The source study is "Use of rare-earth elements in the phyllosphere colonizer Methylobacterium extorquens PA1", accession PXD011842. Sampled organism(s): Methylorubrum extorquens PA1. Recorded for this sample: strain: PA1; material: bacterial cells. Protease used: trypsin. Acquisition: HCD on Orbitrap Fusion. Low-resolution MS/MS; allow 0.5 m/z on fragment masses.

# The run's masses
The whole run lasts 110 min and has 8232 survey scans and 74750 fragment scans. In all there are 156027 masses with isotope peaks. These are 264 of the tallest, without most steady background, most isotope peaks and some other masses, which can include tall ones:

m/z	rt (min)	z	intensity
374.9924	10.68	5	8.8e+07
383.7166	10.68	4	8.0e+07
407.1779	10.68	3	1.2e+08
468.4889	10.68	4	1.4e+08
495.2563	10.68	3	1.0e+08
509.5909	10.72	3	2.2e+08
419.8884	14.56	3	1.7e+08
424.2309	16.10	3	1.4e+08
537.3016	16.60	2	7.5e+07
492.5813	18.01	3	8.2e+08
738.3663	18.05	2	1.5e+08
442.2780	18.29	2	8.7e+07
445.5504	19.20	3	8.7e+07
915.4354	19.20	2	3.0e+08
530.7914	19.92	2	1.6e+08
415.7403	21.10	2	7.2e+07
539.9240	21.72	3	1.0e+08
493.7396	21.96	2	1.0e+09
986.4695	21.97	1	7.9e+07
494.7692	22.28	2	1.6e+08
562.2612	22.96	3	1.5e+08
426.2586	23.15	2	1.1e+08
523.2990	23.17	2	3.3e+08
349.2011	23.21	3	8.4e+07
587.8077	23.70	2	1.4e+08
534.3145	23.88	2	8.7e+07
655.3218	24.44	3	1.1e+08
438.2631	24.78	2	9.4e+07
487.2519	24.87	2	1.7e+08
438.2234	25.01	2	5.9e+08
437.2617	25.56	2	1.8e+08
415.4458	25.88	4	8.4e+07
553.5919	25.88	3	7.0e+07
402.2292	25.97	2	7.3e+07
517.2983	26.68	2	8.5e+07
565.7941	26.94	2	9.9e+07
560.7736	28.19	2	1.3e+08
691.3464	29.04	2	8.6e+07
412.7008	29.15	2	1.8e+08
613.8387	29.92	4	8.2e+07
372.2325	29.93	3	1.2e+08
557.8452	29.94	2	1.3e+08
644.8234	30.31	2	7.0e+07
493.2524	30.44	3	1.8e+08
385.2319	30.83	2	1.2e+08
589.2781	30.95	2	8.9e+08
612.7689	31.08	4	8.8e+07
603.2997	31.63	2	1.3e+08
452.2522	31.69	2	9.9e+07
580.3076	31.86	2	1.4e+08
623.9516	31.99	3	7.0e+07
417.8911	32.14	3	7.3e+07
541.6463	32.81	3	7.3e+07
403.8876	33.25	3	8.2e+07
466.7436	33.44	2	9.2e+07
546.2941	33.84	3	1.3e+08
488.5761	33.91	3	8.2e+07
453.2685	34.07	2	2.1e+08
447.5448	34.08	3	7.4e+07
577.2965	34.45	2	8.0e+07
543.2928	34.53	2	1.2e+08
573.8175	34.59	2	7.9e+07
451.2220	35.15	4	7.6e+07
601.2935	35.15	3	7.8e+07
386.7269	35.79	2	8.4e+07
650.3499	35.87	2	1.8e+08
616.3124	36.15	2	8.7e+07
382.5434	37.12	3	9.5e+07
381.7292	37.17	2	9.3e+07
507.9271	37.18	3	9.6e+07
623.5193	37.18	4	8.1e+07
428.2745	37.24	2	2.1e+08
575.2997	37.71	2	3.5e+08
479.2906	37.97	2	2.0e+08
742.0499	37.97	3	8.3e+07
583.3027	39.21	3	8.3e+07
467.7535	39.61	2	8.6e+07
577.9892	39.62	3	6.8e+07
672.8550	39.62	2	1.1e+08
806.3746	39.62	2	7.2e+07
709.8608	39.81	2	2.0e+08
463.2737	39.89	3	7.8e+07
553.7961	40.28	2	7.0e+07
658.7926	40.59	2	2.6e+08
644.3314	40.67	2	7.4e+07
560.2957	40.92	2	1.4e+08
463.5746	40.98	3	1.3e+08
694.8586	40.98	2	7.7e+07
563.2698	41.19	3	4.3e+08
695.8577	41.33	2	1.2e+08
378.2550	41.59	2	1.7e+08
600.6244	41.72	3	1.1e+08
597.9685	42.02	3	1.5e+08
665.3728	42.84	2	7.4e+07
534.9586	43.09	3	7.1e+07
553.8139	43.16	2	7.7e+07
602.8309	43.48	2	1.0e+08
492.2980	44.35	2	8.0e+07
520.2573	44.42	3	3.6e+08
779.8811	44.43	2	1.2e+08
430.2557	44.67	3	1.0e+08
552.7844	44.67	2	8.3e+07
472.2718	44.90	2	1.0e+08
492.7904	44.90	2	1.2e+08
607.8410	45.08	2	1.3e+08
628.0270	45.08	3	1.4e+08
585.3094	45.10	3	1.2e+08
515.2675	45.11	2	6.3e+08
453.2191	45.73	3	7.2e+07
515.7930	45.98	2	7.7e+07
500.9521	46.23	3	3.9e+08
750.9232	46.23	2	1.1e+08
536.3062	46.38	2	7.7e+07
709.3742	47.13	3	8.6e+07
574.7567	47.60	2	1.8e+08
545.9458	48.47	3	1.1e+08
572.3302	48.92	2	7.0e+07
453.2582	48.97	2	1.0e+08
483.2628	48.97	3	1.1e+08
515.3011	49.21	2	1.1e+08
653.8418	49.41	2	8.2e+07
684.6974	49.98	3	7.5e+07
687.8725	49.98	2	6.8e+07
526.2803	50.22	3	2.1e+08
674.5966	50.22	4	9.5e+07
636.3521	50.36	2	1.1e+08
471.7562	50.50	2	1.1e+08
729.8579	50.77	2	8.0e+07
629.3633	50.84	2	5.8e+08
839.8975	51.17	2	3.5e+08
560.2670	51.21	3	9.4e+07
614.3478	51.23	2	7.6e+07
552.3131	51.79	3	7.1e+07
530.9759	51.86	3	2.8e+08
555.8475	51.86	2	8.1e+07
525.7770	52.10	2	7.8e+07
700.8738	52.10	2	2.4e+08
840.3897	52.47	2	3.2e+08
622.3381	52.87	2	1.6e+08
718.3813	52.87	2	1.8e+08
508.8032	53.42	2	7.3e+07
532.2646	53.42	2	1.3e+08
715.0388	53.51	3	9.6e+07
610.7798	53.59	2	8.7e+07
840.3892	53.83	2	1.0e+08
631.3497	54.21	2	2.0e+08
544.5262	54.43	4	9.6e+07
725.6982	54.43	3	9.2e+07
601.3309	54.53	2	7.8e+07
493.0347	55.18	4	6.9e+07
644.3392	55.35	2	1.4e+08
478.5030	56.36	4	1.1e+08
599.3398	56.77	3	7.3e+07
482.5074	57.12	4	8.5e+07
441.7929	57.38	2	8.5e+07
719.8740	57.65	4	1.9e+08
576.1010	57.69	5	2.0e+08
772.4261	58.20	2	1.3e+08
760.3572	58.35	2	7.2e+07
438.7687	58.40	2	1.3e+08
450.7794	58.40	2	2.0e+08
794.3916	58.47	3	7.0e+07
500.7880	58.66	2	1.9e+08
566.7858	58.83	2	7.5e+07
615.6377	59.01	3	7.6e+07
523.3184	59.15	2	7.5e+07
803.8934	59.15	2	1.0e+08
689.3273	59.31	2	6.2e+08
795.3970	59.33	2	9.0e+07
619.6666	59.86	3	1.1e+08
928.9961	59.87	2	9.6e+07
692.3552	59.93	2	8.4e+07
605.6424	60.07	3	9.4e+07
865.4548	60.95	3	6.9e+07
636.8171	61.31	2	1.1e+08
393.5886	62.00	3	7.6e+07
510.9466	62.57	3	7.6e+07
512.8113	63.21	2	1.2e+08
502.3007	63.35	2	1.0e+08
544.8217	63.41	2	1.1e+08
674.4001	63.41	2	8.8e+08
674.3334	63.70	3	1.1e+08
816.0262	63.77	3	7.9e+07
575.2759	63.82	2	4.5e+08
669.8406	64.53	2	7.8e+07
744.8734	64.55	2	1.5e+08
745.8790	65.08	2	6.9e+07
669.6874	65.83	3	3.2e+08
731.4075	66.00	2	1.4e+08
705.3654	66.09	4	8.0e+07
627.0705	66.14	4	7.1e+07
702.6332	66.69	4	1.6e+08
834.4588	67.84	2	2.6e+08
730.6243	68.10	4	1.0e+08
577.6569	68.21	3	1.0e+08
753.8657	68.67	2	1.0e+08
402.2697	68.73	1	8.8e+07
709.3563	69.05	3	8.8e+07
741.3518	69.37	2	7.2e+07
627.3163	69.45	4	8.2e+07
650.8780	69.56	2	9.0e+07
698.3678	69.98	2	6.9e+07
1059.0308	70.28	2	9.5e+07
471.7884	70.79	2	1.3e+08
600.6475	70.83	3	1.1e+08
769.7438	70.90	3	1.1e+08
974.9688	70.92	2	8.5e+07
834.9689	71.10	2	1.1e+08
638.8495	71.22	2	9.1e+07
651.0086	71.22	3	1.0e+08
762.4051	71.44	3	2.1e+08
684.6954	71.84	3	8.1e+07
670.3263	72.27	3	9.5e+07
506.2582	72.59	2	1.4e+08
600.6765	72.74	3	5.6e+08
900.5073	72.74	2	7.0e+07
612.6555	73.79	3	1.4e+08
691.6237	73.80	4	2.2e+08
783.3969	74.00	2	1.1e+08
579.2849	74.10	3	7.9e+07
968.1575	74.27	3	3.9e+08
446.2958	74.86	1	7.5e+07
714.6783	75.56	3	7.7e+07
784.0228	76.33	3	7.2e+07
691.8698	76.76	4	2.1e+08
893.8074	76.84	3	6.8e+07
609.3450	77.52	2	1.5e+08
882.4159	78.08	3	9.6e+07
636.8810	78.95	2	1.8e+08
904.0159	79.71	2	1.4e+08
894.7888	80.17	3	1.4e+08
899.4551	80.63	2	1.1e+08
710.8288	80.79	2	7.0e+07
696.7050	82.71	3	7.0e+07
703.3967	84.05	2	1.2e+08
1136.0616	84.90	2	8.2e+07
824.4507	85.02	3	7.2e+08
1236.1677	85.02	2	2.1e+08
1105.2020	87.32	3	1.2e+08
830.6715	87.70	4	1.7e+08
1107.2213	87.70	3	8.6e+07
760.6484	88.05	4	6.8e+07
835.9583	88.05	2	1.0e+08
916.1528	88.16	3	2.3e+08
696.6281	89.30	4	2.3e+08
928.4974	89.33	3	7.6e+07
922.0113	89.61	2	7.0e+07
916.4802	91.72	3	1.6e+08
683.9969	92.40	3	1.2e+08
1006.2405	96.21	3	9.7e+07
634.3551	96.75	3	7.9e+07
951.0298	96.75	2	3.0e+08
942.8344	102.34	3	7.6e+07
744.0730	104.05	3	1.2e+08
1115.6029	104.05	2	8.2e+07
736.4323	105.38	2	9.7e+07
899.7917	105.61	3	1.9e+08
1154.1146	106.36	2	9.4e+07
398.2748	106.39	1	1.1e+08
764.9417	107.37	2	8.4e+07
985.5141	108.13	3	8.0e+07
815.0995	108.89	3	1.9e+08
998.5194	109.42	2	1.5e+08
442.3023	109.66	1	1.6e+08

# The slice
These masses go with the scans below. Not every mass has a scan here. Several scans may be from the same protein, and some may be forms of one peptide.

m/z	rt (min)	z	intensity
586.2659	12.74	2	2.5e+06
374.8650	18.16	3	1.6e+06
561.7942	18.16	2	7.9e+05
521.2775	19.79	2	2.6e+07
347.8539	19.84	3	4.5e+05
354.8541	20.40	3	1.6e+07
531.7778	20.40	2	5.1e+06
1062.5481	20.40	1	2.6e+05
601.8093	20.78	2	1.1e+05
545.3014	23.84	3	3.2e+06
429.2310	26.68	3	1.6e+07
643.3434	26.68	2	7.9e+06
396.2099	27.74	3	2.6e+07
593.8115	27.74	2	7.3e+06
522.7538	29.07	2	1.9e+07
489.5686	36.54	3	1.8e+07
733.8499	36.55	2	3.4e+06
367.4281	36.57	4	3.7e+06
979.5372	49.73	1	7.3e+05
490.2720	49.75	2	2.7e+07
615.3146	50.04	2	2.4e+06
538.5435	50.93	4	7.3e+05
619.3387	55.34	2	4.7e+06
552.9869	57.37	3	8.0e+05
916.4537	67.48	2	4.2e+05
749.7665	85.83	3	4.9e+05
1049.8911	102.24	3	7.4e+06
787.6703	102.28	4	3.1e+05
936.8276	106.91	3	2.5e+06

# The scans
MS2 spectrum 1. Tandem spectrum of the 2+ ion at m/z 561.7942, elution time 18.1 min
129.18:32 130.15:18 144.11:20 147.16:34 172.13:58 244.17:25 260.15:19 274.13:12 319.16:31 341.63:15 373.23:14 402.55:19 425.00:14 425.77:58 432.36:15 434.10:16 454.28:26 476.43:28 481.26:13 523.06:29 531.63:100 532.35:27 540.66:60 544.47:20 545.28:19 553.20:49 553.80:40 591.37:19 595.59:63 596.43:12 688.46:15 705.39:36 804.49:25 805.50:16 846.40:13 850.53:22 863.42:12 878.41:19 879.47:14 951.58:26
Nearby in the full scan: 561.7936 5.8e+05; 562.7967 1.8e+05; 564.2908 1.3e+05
Proposed peptide: [Carbamyl]-QFVNHGHIK (prob. 90%)
Source protein: Small ribosomal subunit protein uS4 (rpsD, A9W966, Methylorubrum extorquens)
Peaks accounted for:
| m/z | ion |
|---|---|
| 129.18 | y1-H2O |
| 144.11 | a1 |
| 147.16 | y1 |
| 172.13 | b1 |
| 260.15 | y2 |
| 319.16 | b2 |
| 432.36 | b7^2 |
| 454.28 | y4 |
| 476.43 | y8^2 |
| 532.35 | b4 |
| 553.20 | prec-H2O^2 |
| 591.37 | y5 |
| 705.39 | y6 |
| 804.49 | y7 |
| 805.50 | y7 M+1 |
| 846.40 | b7-NH3 |
| 863.42 | b7 |
| 951.58 | y8 |

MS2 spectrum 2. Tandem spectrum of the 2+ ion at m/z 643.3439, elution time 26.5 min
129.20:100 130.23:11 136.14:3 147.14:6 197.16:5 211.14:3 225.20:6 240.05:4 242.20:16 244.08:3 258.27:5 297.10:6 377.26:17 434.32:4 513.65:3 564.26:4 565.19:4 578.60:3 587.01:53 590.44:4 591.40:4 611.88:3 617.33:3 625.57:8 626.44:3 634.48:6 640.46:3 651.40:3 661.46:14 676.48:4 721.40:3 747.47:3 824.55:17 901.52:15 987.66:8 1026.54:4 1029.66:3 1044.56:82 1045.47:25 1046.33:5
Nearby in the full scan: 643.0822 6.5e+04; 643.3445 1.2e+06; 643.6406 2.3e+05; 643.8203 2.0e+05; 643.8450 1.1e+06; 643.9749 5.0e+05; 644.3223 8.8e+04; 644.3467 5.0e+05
Proposed peptide: LKGYYGNITEK (prob. 99%)
Source protein: Small ribosomal subunit protein uS4 (rpsD, A9W966, Methylorubrum extorquens)
Peaks accounted for:
| m/z | ion |
|---|---|
| 129.20 | y1-H2O |
| 136.14 | Y immonium |
| 147.14 | y1 |
| 225.20 | b2-NH3 |
| 242.20 | b2 |
| 258.27 | y2-H2O |
| 377.26 | y3 |
| 434.32 | a4 |
| 587.01 | y10^2 |
| 625.57 | b5 |
| 626.44 | b5 M+1 |
| 634.48 | prec-H2O^2 |
| 661.46 | y6 |
| 824.55 | y7 |
| 987.66 | y8 |
| 1026.54 | y9-H2O |
| 1044.56 | y9 |
| 1045.47 | y9 M+1 |

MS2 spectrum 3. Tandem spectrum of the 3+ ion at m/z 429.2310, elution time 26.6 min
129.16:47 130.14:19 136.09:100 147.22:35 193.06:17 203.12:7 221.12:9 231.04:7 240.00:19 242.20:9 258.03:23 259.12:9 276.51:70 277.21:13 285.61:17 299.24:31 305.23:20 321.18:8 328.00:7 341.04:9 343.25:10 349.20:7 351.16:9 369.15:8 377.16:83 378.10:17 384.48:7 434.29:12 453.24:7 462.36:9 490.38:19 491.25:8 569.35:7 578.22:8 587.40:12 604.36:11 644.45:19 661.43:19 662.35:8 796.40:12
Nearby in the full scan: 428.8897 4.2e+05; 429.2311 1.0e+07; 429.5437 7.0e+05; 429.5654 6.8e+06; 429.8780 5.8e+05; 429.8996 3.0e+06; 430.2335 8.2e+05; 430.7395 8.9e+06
Same neutral mass as scan 2, in a different charge state and at about the same time. The peaks in common include scan 2's b2, y1, y3 and y6.
Proposed peptide: LKGYYGNITEK (prob. 99%)
Source protein: Small ribosomal subunit protein uS4 (rpsD, A9W966, Methylorubrum extorquens)
Peaks accounted for:
| m/z | ion |
|---|---|
| 129.16 | y1-H2O |
| 136.09 | Y immonium |
| 147.22 | y1 |
| 242.20 | b2 |
| 299.24 | b3 |
| 377.16 | y3 |
| 378.10 | y3 M+1 |
| 462.36 | b4 |
| 490.38 | y4 |
| 491.25 | y4 M+1 |
| 604.36 | y5 |
| 661.43 | y6 |
| 662.35 | y6 M+1 |
| 796.40 | b7 |

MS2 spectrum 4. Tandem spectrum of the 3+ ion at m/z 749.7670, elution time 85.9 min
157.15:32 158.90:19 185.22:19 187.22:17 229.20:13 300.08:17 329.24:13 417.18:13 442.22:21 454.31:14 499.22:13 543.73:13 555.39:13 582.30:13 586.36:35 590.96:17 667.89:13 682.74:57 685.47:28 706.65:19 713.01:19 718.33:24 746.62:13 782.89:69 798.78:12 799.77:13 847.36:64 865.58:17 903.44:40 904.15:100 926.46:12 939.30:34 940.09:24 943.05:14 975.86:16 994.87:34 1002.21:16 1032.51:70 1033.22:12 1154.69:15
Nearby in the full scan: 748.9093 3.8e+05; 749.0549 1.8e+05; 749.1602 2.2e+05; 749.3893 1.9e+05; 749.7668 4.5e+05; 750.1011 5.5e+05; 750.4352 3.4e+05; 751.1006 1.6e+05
Proposed peptide: ALDAALEEAGGRVPVIVGIGALR (prob. 99%)
Source protein: Dihydrodipicolinate synthase family protein (KEC54_03790, A0AAX3WGX8, Methylorubrum extorquens)
Peaks accounted for:
| m/z | ion |
|---|---|
| 157.15 | a2 or y1-H2O |
| 185.22 | b2 |
| 300.08 | b3 |
| 442.22 | b5 |
| 555.39 | b6 |
| 586.36 | y6 |
| 682.74 | y14^2 |
| 685.47 | y7 |
| 718.33 | y15^2 |
| 782.89 | y16^2 |
| 798.78 | y8 |
| 847.36 | y17^2 |
| 903.44 | y18^2 |
| 939.30 | y19^2 |
| 994.87 | y10 |
| 1032.51 | y21^2 |
| 1154.69 | b12 |

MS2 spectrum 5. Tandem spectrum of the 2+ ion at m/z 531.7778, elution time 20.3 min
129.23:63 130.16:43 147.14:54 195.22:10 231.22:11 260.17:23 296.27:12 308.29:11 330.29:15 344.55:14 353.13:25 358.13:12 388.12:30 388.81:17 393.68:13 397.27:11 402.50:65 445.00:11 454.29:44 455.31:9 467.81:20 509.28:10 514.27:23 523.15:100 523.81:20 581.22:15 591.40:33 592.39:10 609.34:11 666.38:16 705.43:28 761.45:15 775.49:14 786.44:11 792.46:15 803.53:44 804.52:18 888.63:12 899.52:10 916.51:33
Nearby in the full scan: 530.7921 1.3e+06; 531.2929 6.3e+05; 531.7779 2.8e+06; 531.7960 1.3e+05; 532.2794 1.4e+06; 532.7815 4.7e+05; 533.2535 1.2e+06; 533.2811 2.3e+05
Compared with scan 1, the neutral mass is about 60.03 Da lighter. Shared peaks include that scan's y1, y2, y4, y5, y6 and y7. Moved by the same mass: that scan's b7 to 803.53.
Proposed peptide: [Gln->pyro-Glu]-QFVNHGHIK (prob. 99%)
Source protein: Small ribosomal subunit protein uS4 (rpsD, A9W966, Methylorubrum extorquens)
Peaks accounted for:
| m/z | ion |
|---|---|
| 129.23 | y1-H2O |
| 147.14 | y1 |
| 231.22 | a2 |
| 260.17 | y2 |
| 330.29 | a3 |
| 358.13 | b3 |
| 397.27 | y3 |
| 402.50 | b7^2 or y7^2 |
| 454.29 | y4 |
| 455.31 | y4 M+1 |
| 523.15 | prec-H2O^2 |
| 591.40 | y5 |
| 592.39 | y5 M+1 |
| 609.34 | b5 |
| 666.38 | b6 |
| 705.43 | y6 |
| 786.44 | b7-NH3 |
| 803.53 | b7 |
| 804.52 | y7 |
| 899.52 | b8-NH3 |
| 916.51 | b8 |

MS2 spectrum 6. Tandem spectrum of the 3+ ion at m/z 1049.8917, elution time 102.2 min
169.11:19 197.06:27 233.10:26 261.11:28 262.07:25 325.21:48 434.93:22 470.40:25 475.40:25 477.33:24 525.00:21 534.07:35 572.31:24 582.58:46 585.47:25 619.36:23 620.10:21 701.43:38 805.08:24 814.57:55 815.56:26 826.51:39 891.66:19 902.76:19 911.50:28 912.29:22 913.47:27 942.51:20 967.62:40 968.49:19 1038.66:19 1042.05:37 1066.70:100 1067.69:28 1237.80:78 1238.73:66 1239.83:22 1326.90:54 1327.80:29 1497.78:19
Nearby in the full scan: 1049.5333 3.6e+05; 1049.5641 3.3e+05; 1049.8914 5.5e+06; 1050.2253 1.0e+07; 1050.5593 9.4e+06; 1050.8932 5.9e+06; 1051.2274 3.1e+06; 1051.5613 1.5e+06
Proposed peptide: VTRIPGLTEVPYPVQMEPNLVIEFYSR (prob. 99%)
Source protein: Small ribosomal subunit protein uS4 (rpsD, A9W966, Methylorubrum extorquens)
Peaks accounted for:
| m/z | ion |
|---|---|
| 470.40 | b4 |
| 534.07 | b10^2 |
| 572.31 | y4 |
| 582.58 | b11^2 |
| 619.36 | y10^2 |
| 701.43 | y5 |
| 814.57 | y6 |
| 815.56 | y6 M+1 |
| 891.66 | b16^2 |
| 902.76 | y15-H2O^2 |
| 911.50 | y15^2 |
| 913.47 | y7 |
| 967.62 | b9 |
| 968.49 | b9 M+1 |
| 1038.66 | a10 |
| 1066.70 | b10 |
| 1067.69 | b10 M+1 |
| 1237.80 | y10 |
| 1238.73 | y10 M+1 |
| 1326.90 | b12 |
| 1327.80 | b12 M+1 |
| 1497.78 | y12 |

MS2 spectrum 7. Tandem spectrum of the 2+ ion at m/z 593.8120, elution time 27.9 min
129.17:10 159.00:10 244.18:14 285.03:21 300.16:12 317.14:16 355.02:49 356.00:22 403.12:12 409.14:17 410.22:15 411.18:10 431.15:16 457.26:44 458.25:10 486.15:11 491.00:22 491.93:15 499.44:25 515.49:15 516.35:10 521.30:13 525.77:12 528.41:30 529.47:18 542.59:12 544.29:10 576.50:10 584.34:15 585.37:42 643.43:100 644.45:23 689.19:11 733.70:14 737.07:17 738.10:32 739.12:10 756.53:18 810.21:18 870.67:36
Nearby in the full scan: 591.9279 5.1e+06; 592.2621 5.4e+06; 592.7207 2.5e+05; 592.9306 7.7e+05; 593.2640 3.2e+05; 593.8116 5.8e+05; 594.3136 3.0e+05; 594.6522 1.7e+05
Proposed peptide: MGQNIWGRPK (prob. 99%)
Source protein: Small ribosomal subunit protein uS4 (rpsD, A9W966, Methylorubrum extorquens)
Peaks accounted for:
| m/z | ion |
|---|---|
| 129.17 | y1-H2O |
| 159.00 | W immonium |
| 244.18 | y2 |
| 300.16 | b3-NH3 |
| 317.14 | b3 |
| 403.12 | a4 |
| 431.15 | b4 |
| 457.26 | y4 |
| 458.25 | y4 M+1 |
| 528.41 | y9^2 |
| 544.29 | b5 |
| 643.43 | y5 |
| 644.45 | y5 M+1 |
| 756.53 | y6 |
| 870.67 | y7 |

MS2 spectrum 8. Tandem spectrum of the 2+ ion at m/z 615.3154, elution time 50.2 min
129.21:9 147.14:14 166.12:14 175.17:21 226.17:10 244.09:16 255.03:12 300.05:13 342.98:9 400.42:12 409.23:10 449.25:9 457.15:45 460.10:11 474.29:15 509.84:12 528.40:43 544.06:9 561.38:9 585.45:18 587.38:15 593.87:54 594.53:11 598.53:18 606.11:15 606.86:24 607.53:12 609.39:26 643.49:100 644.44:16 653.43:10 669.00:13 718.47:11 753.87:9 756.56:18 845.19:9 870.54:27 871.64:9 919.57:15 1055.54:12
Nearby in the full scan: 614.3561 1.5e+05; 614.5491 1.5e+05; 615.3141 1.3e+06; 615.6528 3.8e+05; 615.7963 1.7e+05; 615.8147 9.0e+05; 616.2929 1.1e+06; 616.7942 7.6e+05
Relative to scan 7, the neutral mass is about 43.01 Da heavier. The peaks in common include scan 7's y5, y6, y7 and y9^2. Shifted by that mass: scan 7's b4 to 474.29, b5 to 587.38.
Proposed peptide: [Carbamyl]-MGQNIWGRPK (prob. 90%)
Source protein: Small ribosomal subunit protein uS4 (rpsD, A9W966, Methylorubrum extorquens)
Peaks accounted for:
| m/z | ion |
|---|---|
| 129.21 | y1-H2O |
| 147.14 | a1 or y1 |
| 175.17 | b1 |
| 226.17 | y2-H2O |
| 400.42 | y3 |
| 457.15 | b4-NH3 |
| 474.29 | b4 |
| 528.40 | y9^2 |
| 587.38 | b5 |
| 643.49 | y5 |
| 644.44 | y5 M+1 |
| 756.56 | y6 |
| 870.54 | y7 |
| 871.64 | y7 M+1 |
| 1055.54 | y9 or a9 |

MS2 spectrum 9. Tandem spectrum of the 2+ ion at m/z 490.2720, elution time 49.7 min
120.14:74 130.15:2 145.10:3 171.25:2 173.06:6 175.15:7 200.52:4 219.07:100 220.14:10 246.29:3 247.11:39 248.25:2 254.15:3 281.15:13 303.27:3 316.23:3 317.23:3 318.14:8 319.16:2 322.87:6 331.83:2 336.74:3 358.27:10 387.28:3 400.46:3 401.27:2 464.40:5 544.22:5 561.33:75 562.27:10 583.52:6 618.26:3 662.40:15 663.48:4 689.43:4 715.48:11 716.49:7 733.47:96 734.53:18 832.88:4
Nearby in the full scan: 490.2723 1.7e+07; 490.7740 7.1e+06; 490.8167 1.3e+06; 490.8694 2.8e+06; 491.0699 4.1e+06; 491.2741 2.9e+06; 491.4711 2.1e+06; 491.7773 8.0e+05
Proposed peptide: FVATPFAAR (prob. 99%)
Source protein: Small ribosomal subunit protein uS4 (rpsD, A9W966, Methylorubrum extorquens)
Peaks accounted for:
| m/z | ion |
|---|---|
| 175.15 | y1 |
| 219.07 | a2 |
| 246.29 | y2 |
| 247.11 | b2 |
| 281.15 | y5^2 |
| 318.14 | b3 |
| 331.83 | y6^2 |
| 358.27 | y7-H2O^2 |
| 464.40 | y4 |
| 561.33 | y5 |
| 562.27 | y5 M+1 |
| 662.40 | y6 |
| 715.48 | y7-H2O |
| 733.47 | y7 |

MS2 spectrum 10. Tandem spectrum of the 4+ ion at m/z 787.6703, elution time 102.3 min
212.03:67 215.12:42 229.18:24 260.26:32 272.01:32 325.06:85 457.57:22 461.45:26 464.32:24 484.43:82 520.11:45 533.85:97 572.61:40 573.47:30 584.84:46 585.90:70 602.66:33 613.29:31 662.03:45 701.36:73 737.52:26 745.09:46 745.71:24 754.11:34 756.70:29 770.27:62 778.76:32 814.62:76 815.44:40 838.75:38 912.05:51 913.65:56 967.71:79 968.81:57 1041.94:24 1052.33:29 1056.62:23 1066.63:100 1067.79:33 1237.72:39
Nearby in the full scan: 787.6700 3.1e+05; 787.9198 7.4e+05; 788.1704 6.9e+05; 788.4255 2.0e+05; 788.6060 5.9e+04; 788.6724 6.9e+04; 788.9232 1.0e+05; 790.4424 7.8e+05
The same neutral mass as scan 6, at another charge and at about the same time. Shared peaks include scan 6's b9, b10, y4, y5, y6, y7 and y10.
Proposed peptide: VTRIPGLTEVPYPVQMEPNLVIEFYSR (prob. 90%)
Source protein: Small ribosomal subunit protein uS4 (rpsD, A9W966, Methylorubrum extorquens)
Peaks accounted for:
| m/z | ion |
|---|---|
| 457.57 | y7^2 |
| 484.43 | b9^2 |
| 572.61 | y4 |
| 701.36 | y5 |
| 737.52 | b7 |
| 814.62 | y6 |
| 815.44 | y6 M+1 |
| 838.75 | b8 |
| 913.65 | y7 |
| 967.71 | b9 |
| 968.81 | b9 M+1 |
| 1041.94 | y17^2 |
| 1066.63 | b10 |
| 1067.79 | b10 M+1 |
| 1237.72 | y10 |

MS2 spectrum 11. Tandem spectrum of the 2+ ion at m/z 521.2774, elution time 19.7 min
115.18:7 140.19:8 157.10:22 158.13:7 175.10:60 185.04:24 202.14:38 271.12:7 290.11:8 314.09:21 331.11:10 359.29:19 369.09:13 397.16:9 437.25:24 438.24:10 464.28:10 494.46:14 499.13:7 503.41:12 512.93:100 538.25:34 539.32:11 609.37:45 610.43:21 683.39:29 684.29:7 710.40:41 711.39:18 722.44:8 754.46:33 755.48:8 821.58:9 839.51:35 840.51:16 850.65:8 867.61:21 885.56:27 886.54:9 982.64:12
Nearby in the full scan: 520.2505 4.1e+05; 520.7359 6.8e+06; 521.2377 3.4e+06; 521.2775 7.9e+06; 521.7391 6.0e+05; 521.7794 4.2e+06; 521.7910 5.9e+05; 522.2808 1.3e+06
Proposed peptide: RYYAEAIR (prob. 99%)
Source protein: Small ribosomal subunit protein uS4 (rpsD, A9W966, Methylorubrum extorquens)
Peaks accounted for:
| m/z | ion |
|---|---|
| 157.10 | y1-H2O |
| 175.10 | y1 |
| 359.29 | y3 |
| 683.39 | b5 |
| 684.29 | b5 M+1 |
| 722.44 | y6 |
| 754.46 | b6 |
| 755.48 | b6 M+1 |
| 850.65 | b7-NH3 |
| 867.61 | b7 |
| 885.56 | y7 |
| 886.54 | y7 M+1 |

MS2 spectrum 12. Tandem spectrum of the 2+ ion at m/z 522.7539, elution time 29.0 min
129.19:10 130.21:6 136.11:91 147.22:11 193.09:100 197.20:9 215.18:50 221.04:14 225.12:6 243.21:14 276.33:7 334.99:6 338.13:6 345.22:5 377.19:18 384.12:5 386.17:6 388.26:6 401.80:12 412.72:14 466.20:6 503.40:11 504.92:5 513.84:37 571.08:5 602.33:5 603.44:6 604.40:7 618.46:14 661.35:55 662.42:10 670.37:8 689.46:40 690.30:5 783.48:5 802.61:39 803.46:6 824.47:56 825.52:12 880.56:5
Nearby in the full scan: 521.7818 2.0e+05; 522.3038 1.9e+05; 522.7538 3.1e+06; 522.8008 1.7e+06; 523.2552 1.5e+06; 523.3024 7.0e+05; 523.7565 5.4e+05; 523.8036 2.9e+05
Compared with scan 3, this peptide measures about 241.18 Da lighter. Recurring here: that scan's y1, y3, y5 and y6. Shifted by that mass: that scan's b4 to 221.04 (b2 here).
Proposed peptide: GYYGNITEK (prob. 99%)
Source protein: Small ribosomal subunit protein uS4 (rpsD, A9W966, Methylorubrum extorquens)
Peaks accounted for:
| m/z | ion |
|---|---|
| 129.19 | y1-H2O |
| 136.11 | Y immonium |
| 147.22 | y1 |
| 193.09 | a2 |
| 221.04 | b2 |
| 276.33 | y2 |
| 377.19 | y3 |
| 384.12 | b3 |
| 412.72 | y7^2 |
| 513.84 | prec-H2O^2 |
| 604.40 | y5 |
| 661.35 | y6 |
| 662.42 | y6 M+1 |
| 824.47 | y7 |
| 825.52 | y7 M+1 |
| 880.56 | b8-H2O |

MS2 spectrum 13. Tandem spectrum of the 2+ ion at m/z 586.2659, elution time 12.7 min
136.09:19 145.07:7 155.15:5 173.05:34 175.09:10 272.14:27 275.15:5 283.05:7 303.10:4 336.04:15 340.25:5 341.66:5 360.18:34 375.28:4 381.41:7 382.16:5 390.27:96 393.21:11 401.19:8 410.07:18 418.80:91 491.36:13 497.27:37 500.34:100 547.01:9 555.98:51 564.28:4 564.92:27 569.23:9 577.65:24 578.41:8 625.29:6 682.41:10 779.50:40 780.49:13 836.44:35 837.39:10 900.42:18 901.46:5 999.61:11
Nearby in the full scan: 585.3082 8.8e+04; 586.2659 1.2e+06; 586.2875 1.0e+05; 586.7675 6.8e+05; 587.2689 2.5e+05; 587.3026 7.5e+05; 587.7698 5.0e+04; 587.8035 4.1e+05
Proposed peptide: [Carbamyl]-EYGPGQHGQR (prob. 85%)
Source protein: Small ribosomal subunit protein uS4 (rpsD, A9W966, Methylorubrum extorquens)
Peaks accounted for:
| m/z | ion |
|---|---|
| 136.09 | Y immonium |
| 145.07 | a1 |
| 173.05 | b1 |
| 175.09 | y1 |
| 303.10 | y2 |
| 336.04 | b2 |
| 341.66 | y6^2 |
| 360.18 | y3 |
| 375.28 | b3-H2O |
| 390.27 | y7^2 |
| 393.21 | b3 |
| 418.80 | y8^2 |
| 497.27 | y4 |
| 500.34 | y9^2 |
| 547.01 | b5 |
| 625.29 | y5 |
| 682.41 | y6 |
| 779.50 | y7 |
| 780.49 | y7 M+1 |
| 836.44 | y8 |
| 837.39 | y8 M+1 |
| 999.61 | y9 |

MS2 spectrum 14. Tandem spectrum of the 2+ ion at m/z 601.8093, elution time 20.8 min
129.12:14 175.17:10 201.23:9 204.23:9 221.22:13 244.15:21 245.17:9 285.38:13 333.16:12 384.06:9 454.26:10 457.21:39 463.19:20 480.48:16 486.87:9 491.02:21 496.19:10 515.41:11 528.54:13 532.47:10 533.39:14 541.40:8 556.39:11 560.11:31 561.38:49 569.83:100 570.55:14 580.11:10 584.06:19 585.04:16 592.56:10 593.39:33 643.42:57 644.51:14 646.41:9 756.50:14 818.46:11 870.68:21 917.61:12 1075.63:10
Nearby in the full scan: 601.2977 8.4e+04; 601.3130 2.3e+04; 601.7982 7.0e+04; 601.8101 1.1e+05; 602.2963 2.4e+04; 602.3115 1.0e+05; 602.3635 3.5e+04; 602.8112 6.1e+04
Against scan 7, the neutral mass is about 15.99 Da heavier. Recurring here: scan 7's y2, y4, y5, y6, y7 and y9^2. Moved by the same mass: that scan's b3 to 333.16, b5 to 560.11.
Proposed peptide: M[Oxidation]GQNIWGRPK (prob. 99%)
Source protein: Small ribosomal subunit protein uS4 (rpsD, A9W966, Methylorubrum extorquens)
Peaks accounted for:
| m/z | ion |
|---|---|
| 129.12 | y1-H2O |
| 244.15 | y2 |
| 333.16 | b3 |
| 457.21 | y4 |
| 480.48 | b8^2 |
| 528.54 | y9^2 |
| 560.11 | b5 |
| 643.42 | y5 |
| 644.51 | y5 M+1 |
| 756.50 | y6 |
| 870.68 | y7 |

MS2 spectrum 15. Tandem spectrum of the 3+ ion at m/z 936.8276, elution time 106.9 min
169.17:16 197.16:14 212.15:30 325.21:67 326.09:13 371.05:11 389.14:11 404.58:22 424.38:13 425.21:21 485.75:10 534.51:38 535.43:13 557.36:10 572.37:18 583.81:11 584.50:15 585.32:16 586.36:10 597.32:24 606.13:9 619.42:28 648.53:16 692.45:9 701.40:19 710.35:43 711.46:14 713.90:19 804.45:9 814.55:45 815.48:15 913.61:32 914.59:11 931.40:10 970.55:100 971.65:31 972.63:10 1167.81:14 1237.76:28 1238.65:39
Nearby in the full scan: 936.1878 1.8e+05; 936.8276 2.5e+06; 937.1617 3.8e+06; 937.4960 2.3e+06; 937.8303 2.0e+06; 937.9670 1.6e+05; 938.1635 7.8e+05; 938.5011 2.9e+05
Proposed peptide: IPGLTEVPYPVQM[Oxidation]EPNLVIEFYSR selected as M+1 (prob. 75%) / IPGLTEVPYPVQM[Oxidation]EPN[Deamidated]LVIEFYSR (prob. 10%)
Deamidation and a 13C precursor both add about 1 Da.
Source protein: Small ribosomal subunit protein uS4 (rpsD, A9W966, Methylorubrum extorquens)
Fragments explained for the leading candidate:
| m/z | ion |
|---|---|
| 425.21 | y3 |
| 534.51 | b10^2 |
| 572.37 | y4 |
| 619.42 | y10^2 |
| 692.45 | b7-H2O |
| 701.40 | y5 |
| 710.35 | b7 |
| 711.46 | b7 M+1 |
| 814.55 | y6 |
| 815.48 | y6 M+1 |
| 913.61 | y7 |
| 914.59 | y7 M+1 |
| 970.55 | b9 |
| 971.65 | b9 M+1 |
| 1237.76 | y10 |

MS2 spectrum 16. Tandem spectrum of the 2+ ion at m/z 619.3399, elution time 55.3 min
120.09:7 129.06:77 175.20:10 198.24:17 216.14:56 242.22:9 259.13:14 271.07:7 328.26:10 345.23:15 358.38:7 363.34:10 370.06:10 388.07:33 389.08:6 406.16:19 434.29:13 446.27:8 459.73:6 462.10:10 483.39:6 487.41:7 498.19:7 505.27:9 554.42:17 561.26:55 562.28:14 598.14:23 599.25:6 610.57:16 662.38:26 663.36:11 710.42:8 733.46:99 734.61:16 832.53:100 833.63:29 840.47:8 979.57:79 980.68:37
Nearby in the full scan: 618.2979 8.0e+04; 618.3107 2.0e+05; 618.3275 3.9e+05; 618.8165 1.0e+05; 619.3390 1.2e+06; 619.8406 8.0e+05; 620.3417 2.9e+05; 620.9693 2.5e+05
Against scan 9, this peptide measures about 258.14 Da heavier. Recurring here: scan 9's y1, y5, y6 and y7. Shifted by that mass: that scan's b2 to 505.27 (b4 here).
Proposed peptide: [Carbamyl]-SKFVATPFAAR (prob. 60%) / SK[Carbamyl]FVATPFAAR (prob. 20%)
Positional isomers that this scan does not fully resolve.
Source protein: Small ribosomal subunit protein uS4 (rpsD, A9W966, Methylorubrum extorquens), if the peptide is right
Fragments explained for the leading candidate:
| m/z | ion |
|---|---|
| 120.09 | F immonium |
| 175.20 | y1 |
| 242.22 | b2-NH3 |
| 259.13 | b2 |
| 358.38 | y7-H2O^2 |
| 388.07 | b7^2 or b3-H2O |
| 406.16 | b3 |
| 446.27 | y4-H2O |
| 487.41 | b4-H2O |
| 505.27 | b4 |
| 554.42 | y10^2 |
| 561.26 | y5 |
| 562.28 | y5 M+1 |
| 610.57 | prec-H2O^2 |
| 662.38 | y6 |
| 663.36 | y6 M+1 |
| 733.46 | y7 |
| 734.61 | y7 M+1 |
| 832.53 | y8 |
| 833.63 | y8 M+1 |
| 979.57 | y9 |
| 980.68 | y9 M+1 |

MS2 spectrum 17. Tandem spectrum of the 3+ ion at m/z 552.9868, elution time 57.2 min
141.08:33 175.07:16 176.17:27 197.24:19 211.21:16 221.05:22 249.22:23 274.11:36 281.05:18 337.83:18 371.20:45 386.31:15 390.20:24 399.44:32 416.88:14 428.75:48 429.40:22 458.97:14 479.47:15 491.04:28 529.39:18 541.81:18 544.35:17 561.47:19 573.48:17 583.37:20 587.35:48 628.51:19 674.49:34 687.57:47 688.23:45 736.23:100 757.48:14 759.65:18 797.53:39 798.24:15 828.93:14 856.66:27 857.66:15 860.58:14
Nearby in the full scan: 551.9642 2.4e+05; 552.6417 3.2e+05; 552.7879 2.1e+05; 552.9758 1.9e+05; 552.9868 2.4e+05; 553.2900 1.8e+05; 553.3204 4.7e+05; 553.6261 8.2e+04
Proposed peptide: ADPPRPILPLSEPVR (prob. 99%)
Source protein: Dihydrodipicolinate synthase family protein (KEC54_03790, A0AAX3WGX8, Methylorubrum extorquens)
Peaks accounted for:
| m/z | ion |
|---|---|
| 175.07 | y1 |
| 274.11 | y2 |
| 371.20 | y3 |
| 399.44 | y7^2 |
| 458.97 | y12^3 |
| 479.47 | b9^2 |
| 587.35 | y5 |
| 687.57 | y12^2 |
| 736.23 | y13^2 |
| 797.53 | y7 |
| 860.58 | b8 |

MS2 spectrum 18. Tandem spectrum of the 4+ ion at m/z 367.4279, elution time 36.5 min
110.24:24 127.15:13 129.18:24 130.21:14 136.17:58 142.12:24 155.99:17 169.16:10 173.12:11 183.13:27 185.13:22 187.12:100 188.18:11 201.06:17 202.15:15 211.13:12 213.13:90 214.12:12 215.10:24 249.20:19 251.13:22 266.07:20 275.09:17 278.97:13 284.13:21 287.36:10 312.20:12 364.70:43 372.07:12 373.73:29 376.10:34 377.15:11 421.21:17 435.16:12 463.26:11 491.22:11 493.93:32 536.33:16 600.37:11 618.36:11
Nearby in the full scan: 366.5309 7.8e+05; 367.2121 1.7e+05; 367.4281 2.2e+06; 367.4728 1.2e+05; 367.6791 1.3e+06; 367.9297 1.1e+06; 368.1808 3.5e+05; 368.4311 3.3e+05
Proposed peptide: DVPDYIEVDHHK (prob. 90%)
Source protein: Small ribosomal subunit protein uS4 (rpsD, A9W966, Methylorubrum extorquens)
Peaks accounted for:
| m/z | ion |
|---|---|
| 110.24 | H immonium |
| 136.17 | Y immonium |
| 187.12 | a2 |
| 215.10 | b2 |
| 284.13 | y2 |
| 312.20 | b3 |
| 421.21 | y3 |
| 536.33 | y4 |

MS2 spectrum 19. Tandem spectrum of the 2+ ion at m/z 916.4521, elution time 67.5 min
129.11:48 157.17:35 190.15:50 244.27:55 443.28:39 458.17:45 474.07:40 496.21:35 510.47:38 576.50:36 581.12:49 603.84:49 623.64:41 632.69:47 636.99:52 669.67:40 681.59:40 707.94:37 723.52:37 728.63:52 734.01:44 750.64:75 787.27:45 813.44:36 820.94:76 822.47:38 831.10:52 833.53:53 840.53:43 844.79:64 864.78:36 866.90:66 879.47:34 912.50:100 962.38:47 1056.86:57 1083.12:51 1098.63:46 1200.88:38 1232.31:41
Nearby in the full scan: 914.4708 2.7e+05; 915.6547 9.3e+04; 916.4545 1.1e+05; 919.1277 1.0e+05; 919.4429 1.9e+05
Proposed peptide: none found

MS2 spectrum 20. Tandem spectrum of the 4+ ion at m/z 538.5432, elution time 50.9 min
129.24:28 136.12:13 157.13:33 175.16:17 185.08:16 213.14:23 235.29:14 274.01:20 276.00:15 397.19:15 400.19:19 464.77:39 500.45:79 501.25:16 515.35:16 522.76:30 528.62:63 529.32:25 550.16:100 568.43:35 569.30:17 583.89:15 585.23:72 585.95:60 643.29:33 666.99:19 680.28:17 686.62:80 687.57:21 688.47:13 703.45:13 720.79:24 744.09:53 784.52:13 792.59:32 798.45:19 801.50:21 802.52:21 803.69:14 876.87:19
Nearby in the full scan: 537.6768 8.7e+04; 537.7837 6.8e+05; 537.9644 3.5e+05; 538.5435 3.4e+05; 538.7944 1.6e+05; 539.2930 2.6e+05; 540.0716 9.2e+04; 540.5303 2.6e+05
Proposed peptide: ALKSPAPDSDAVAGQLDALRR (prob. 99%)
Source protein: Dihydrodipicolinate synthase family protein (KEC54_03790, A0AAX3WGX8, Methylorubrum extorquens)
Peaks accounted for:
| m/z | ion |
|---|---|
| 175.16 | y1 |
| 185.08 | b2 |
| 400.19 | b4 |
| 464.77 | y8^2 |
| 500.45 | y9^2 |
| 515.35 | y4 |
| 528.62 | y15^3 |
| 550.16 | y10^2 |
| 568.43 | b6 |
| 569.30 | b6 M+1 |
| 585.23 | y11^2 |
| 643.29 | y12^2 |
| 686.62 | y13^2 |
| 744.09 | y14^2 |
| 792.59 | y15^2 |
| 876.87 | y17^2 |

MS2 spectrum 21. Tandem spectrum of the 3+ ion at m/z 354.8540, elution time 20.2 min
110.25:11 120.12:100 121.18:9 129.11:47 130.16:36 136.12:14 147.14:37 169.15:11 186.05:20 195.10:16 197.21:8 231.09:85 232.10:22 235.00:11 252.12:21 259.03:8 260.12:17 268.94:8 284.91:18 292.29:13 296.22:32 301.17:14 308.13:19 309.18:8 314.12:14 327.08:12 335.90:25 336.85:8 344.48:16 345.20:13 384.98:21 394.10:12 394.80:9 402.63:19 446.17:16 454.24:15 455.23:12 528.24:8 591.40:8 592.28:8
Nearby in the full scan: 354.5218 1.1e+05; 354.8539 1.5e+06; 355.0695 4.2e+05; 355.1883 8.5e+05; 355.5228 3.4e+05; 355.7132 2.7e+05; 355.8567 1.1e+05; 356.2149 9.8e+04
The same neutral mass as scan 5, in a different charge state and at about the same time. The peaks in common include scan 5's y1, y2, y4 and y5.
Proposed peptide: [Gln->pyro-Glu]-QFVNHGHIK (prob. 95%)
Source protein: Small ribosomal subunit protein uS4 (rpsD, A9W966, Methylorubrum extorquens)
Peaks accounted for:
| m/z | ion |
|---|---|
| 120.12 | F immonium |
| 129.11 | y1-H2O |
| 147.14 | y1 |
| 231.09 | a2 |
| 259.03 | b2 |
| 260.12 | y2 |
| 268.94 | y7^3 |
| 296.22 | y5^2 |
| 402.63 | y7^2 or b7^2 |
| 454.24 | y4 |
| 591.40 | y5 |

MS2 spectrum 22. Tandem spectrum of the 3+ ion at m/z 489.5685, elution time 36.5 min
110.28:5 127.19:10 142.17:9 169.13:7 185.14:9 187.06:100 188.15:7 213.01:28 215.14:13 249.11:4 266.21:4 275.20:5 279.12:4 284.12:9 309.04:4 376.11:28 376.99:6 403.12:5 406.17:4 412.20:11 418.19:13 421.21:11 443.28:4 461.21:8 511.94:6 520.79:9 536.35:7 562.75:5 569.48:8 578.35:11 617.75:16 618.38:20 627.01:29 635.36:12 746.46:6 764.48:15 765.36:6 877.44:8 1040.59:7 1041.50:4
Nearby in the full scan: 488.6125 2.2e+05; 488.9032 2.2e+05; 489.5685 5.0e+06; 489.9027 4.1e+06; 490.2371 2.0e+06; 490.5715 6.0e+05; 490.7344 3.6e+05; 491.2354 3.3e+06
Same neutral mass as scan 18, in a different charge state and at about the same time. Recurring here: that scan's b2, y2, y3 and y4.
Proposed peptide: DVPDYIEVDHHK (prob. 99%)
Source protein: Small ribosomal subunit protein uS4 (rpsD, A9W966, Methylorubrum extorquens)
Peaks accounted for:
| m/z | ion |
|---|---|
| 110.28 | H immonium |
| 187.06 | a2 |
| 215.14 | b2 |
| 266.21 | y2-H2O |
| 284.12 | y2 |
| 418.19 | y10^3 |
| 421.21 | y3 |
| 511.94 | y8-H2O^2 |
| 520.79 | y8^2 |
| 536.35 | y4 |
| 569.48 | y9-H2O^2 |
| 578.35 | y9^2 |
| 617.75 | y10-H2O^2 |
| 618.38 | y5-NH3 or y10-NH3^2 |
| 627.01 | y10^2 |
| 635.36 | y5 |
| 746.46 | y6-H2O |
| 764.48 | y6 |
| 765.36 | y6 M+1 |
| 877.44 | y7 |
| 1040.59 | y8 |
| 1041.50 | y8 M+1 |

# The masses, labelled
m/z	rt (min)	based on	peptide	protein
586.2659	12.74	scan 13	[Carbamyl]-EYGPGQHGQR	rpsD
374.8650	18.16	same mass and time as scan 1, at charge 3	[Carbamyl]-QFVNHGHIK	rpsD
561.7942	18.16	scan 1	[Carbamyl]-QFVNHGHIK	rpsD
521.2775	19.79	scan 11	RYYAEAIR	rpsD
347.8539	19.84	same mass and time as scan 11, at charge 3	RYYAEAIR	rpsD
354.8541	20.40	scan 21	[Gln->pyro-Glu]-QFVNHGHIK	rpsD
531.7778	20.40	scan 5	[Gln->pyro-Glu]-QFVNHGHIK	rpsD
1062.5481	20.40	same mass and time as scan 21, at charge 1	[Gln->pyro-Glu]-QFVNHGHIK	rpsD
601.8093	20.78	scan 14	M[Oxidation]GQNIWGRPK	rpsD
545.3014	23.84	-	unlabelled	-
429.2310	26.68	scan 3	LKGYYGNITEK	rpsD
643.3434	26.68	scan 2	LKGYYGNITEK	rpsD
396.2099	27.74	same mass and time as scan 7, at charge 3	MGQNIWGRPK	rpsD
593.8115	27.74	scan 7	MGQNIWGRPK	rpsD
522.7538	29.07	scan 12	GYYGNITEK	rpsD
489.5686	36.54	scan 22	DVPDYIEVDHHK	rpsD
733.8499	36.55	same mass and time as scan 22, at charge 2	DVPDYIEVDHHK	rpsD
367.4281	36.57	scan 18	DVPDYIEVDHHK	rpsD
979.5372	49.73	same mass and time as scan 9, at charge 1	FVATPFAAR	rpsD
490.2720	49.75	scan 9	FVATPFAAR	rpsD
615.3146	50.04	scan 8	[Carbamyl]-MGQNIWGRPK	rpsD
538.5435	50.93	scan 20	ALKSPAPDSDAVAGQLDALRR	Dihydrodipicolinate synthase family protein (A0AAX3WGX8)
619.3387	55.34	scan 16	[Carbamyl]-SKFVATPFAAR (uncertain)	rpsD, if the peptide is right
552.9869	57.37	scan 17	ADPPRPILPLSEPVR	Dihydrodipicolinate synthase family protein (A0AAX3WGX8)
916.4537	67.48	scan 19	unlabelled	-
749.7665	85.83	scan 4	ALDAALEEAGGRVPVIVGIGALR	Dihydrodipicolinate synthase family protein (A0AAX3WGX8)
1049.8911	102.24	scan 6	VTRIPGLTEVPYPVQMEPNLVIEFYSR	rpsD
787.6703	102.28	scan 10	VTRIPGLTEVPYPVQMEPNLVIEFYSR	rpsD
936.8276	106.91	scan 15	IPGLTEVPYPVQM[Oxidation]EPNLVIEFYSR selected as M+1 (uncertain)	rpsD

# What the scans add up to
- Scans 1, 2, 3, 5, 6, 7, 8, 9, 10, 11, 12, 13, 14, 15, 18, 21 and 22: 10 peptides of Small ribosomal subunit protein uS4 (rpsD, A9W966, Methylorubrum extorquens). These scans cover residues 15-24, 31-40, 58-68, 72-79, 105-122, 163-174 and 179-205 of its 205 residues. Scan 16 may belong here too.
- Scans 4, 17 and 20: 3 peptides of Dihydrodipicolinate synthase family protein (KEC54_03790, A0AAX3WGX8, Methylorubrum extorquens). These scans cover residues 61-83, 161-181 and 270-284 of its 297 residues.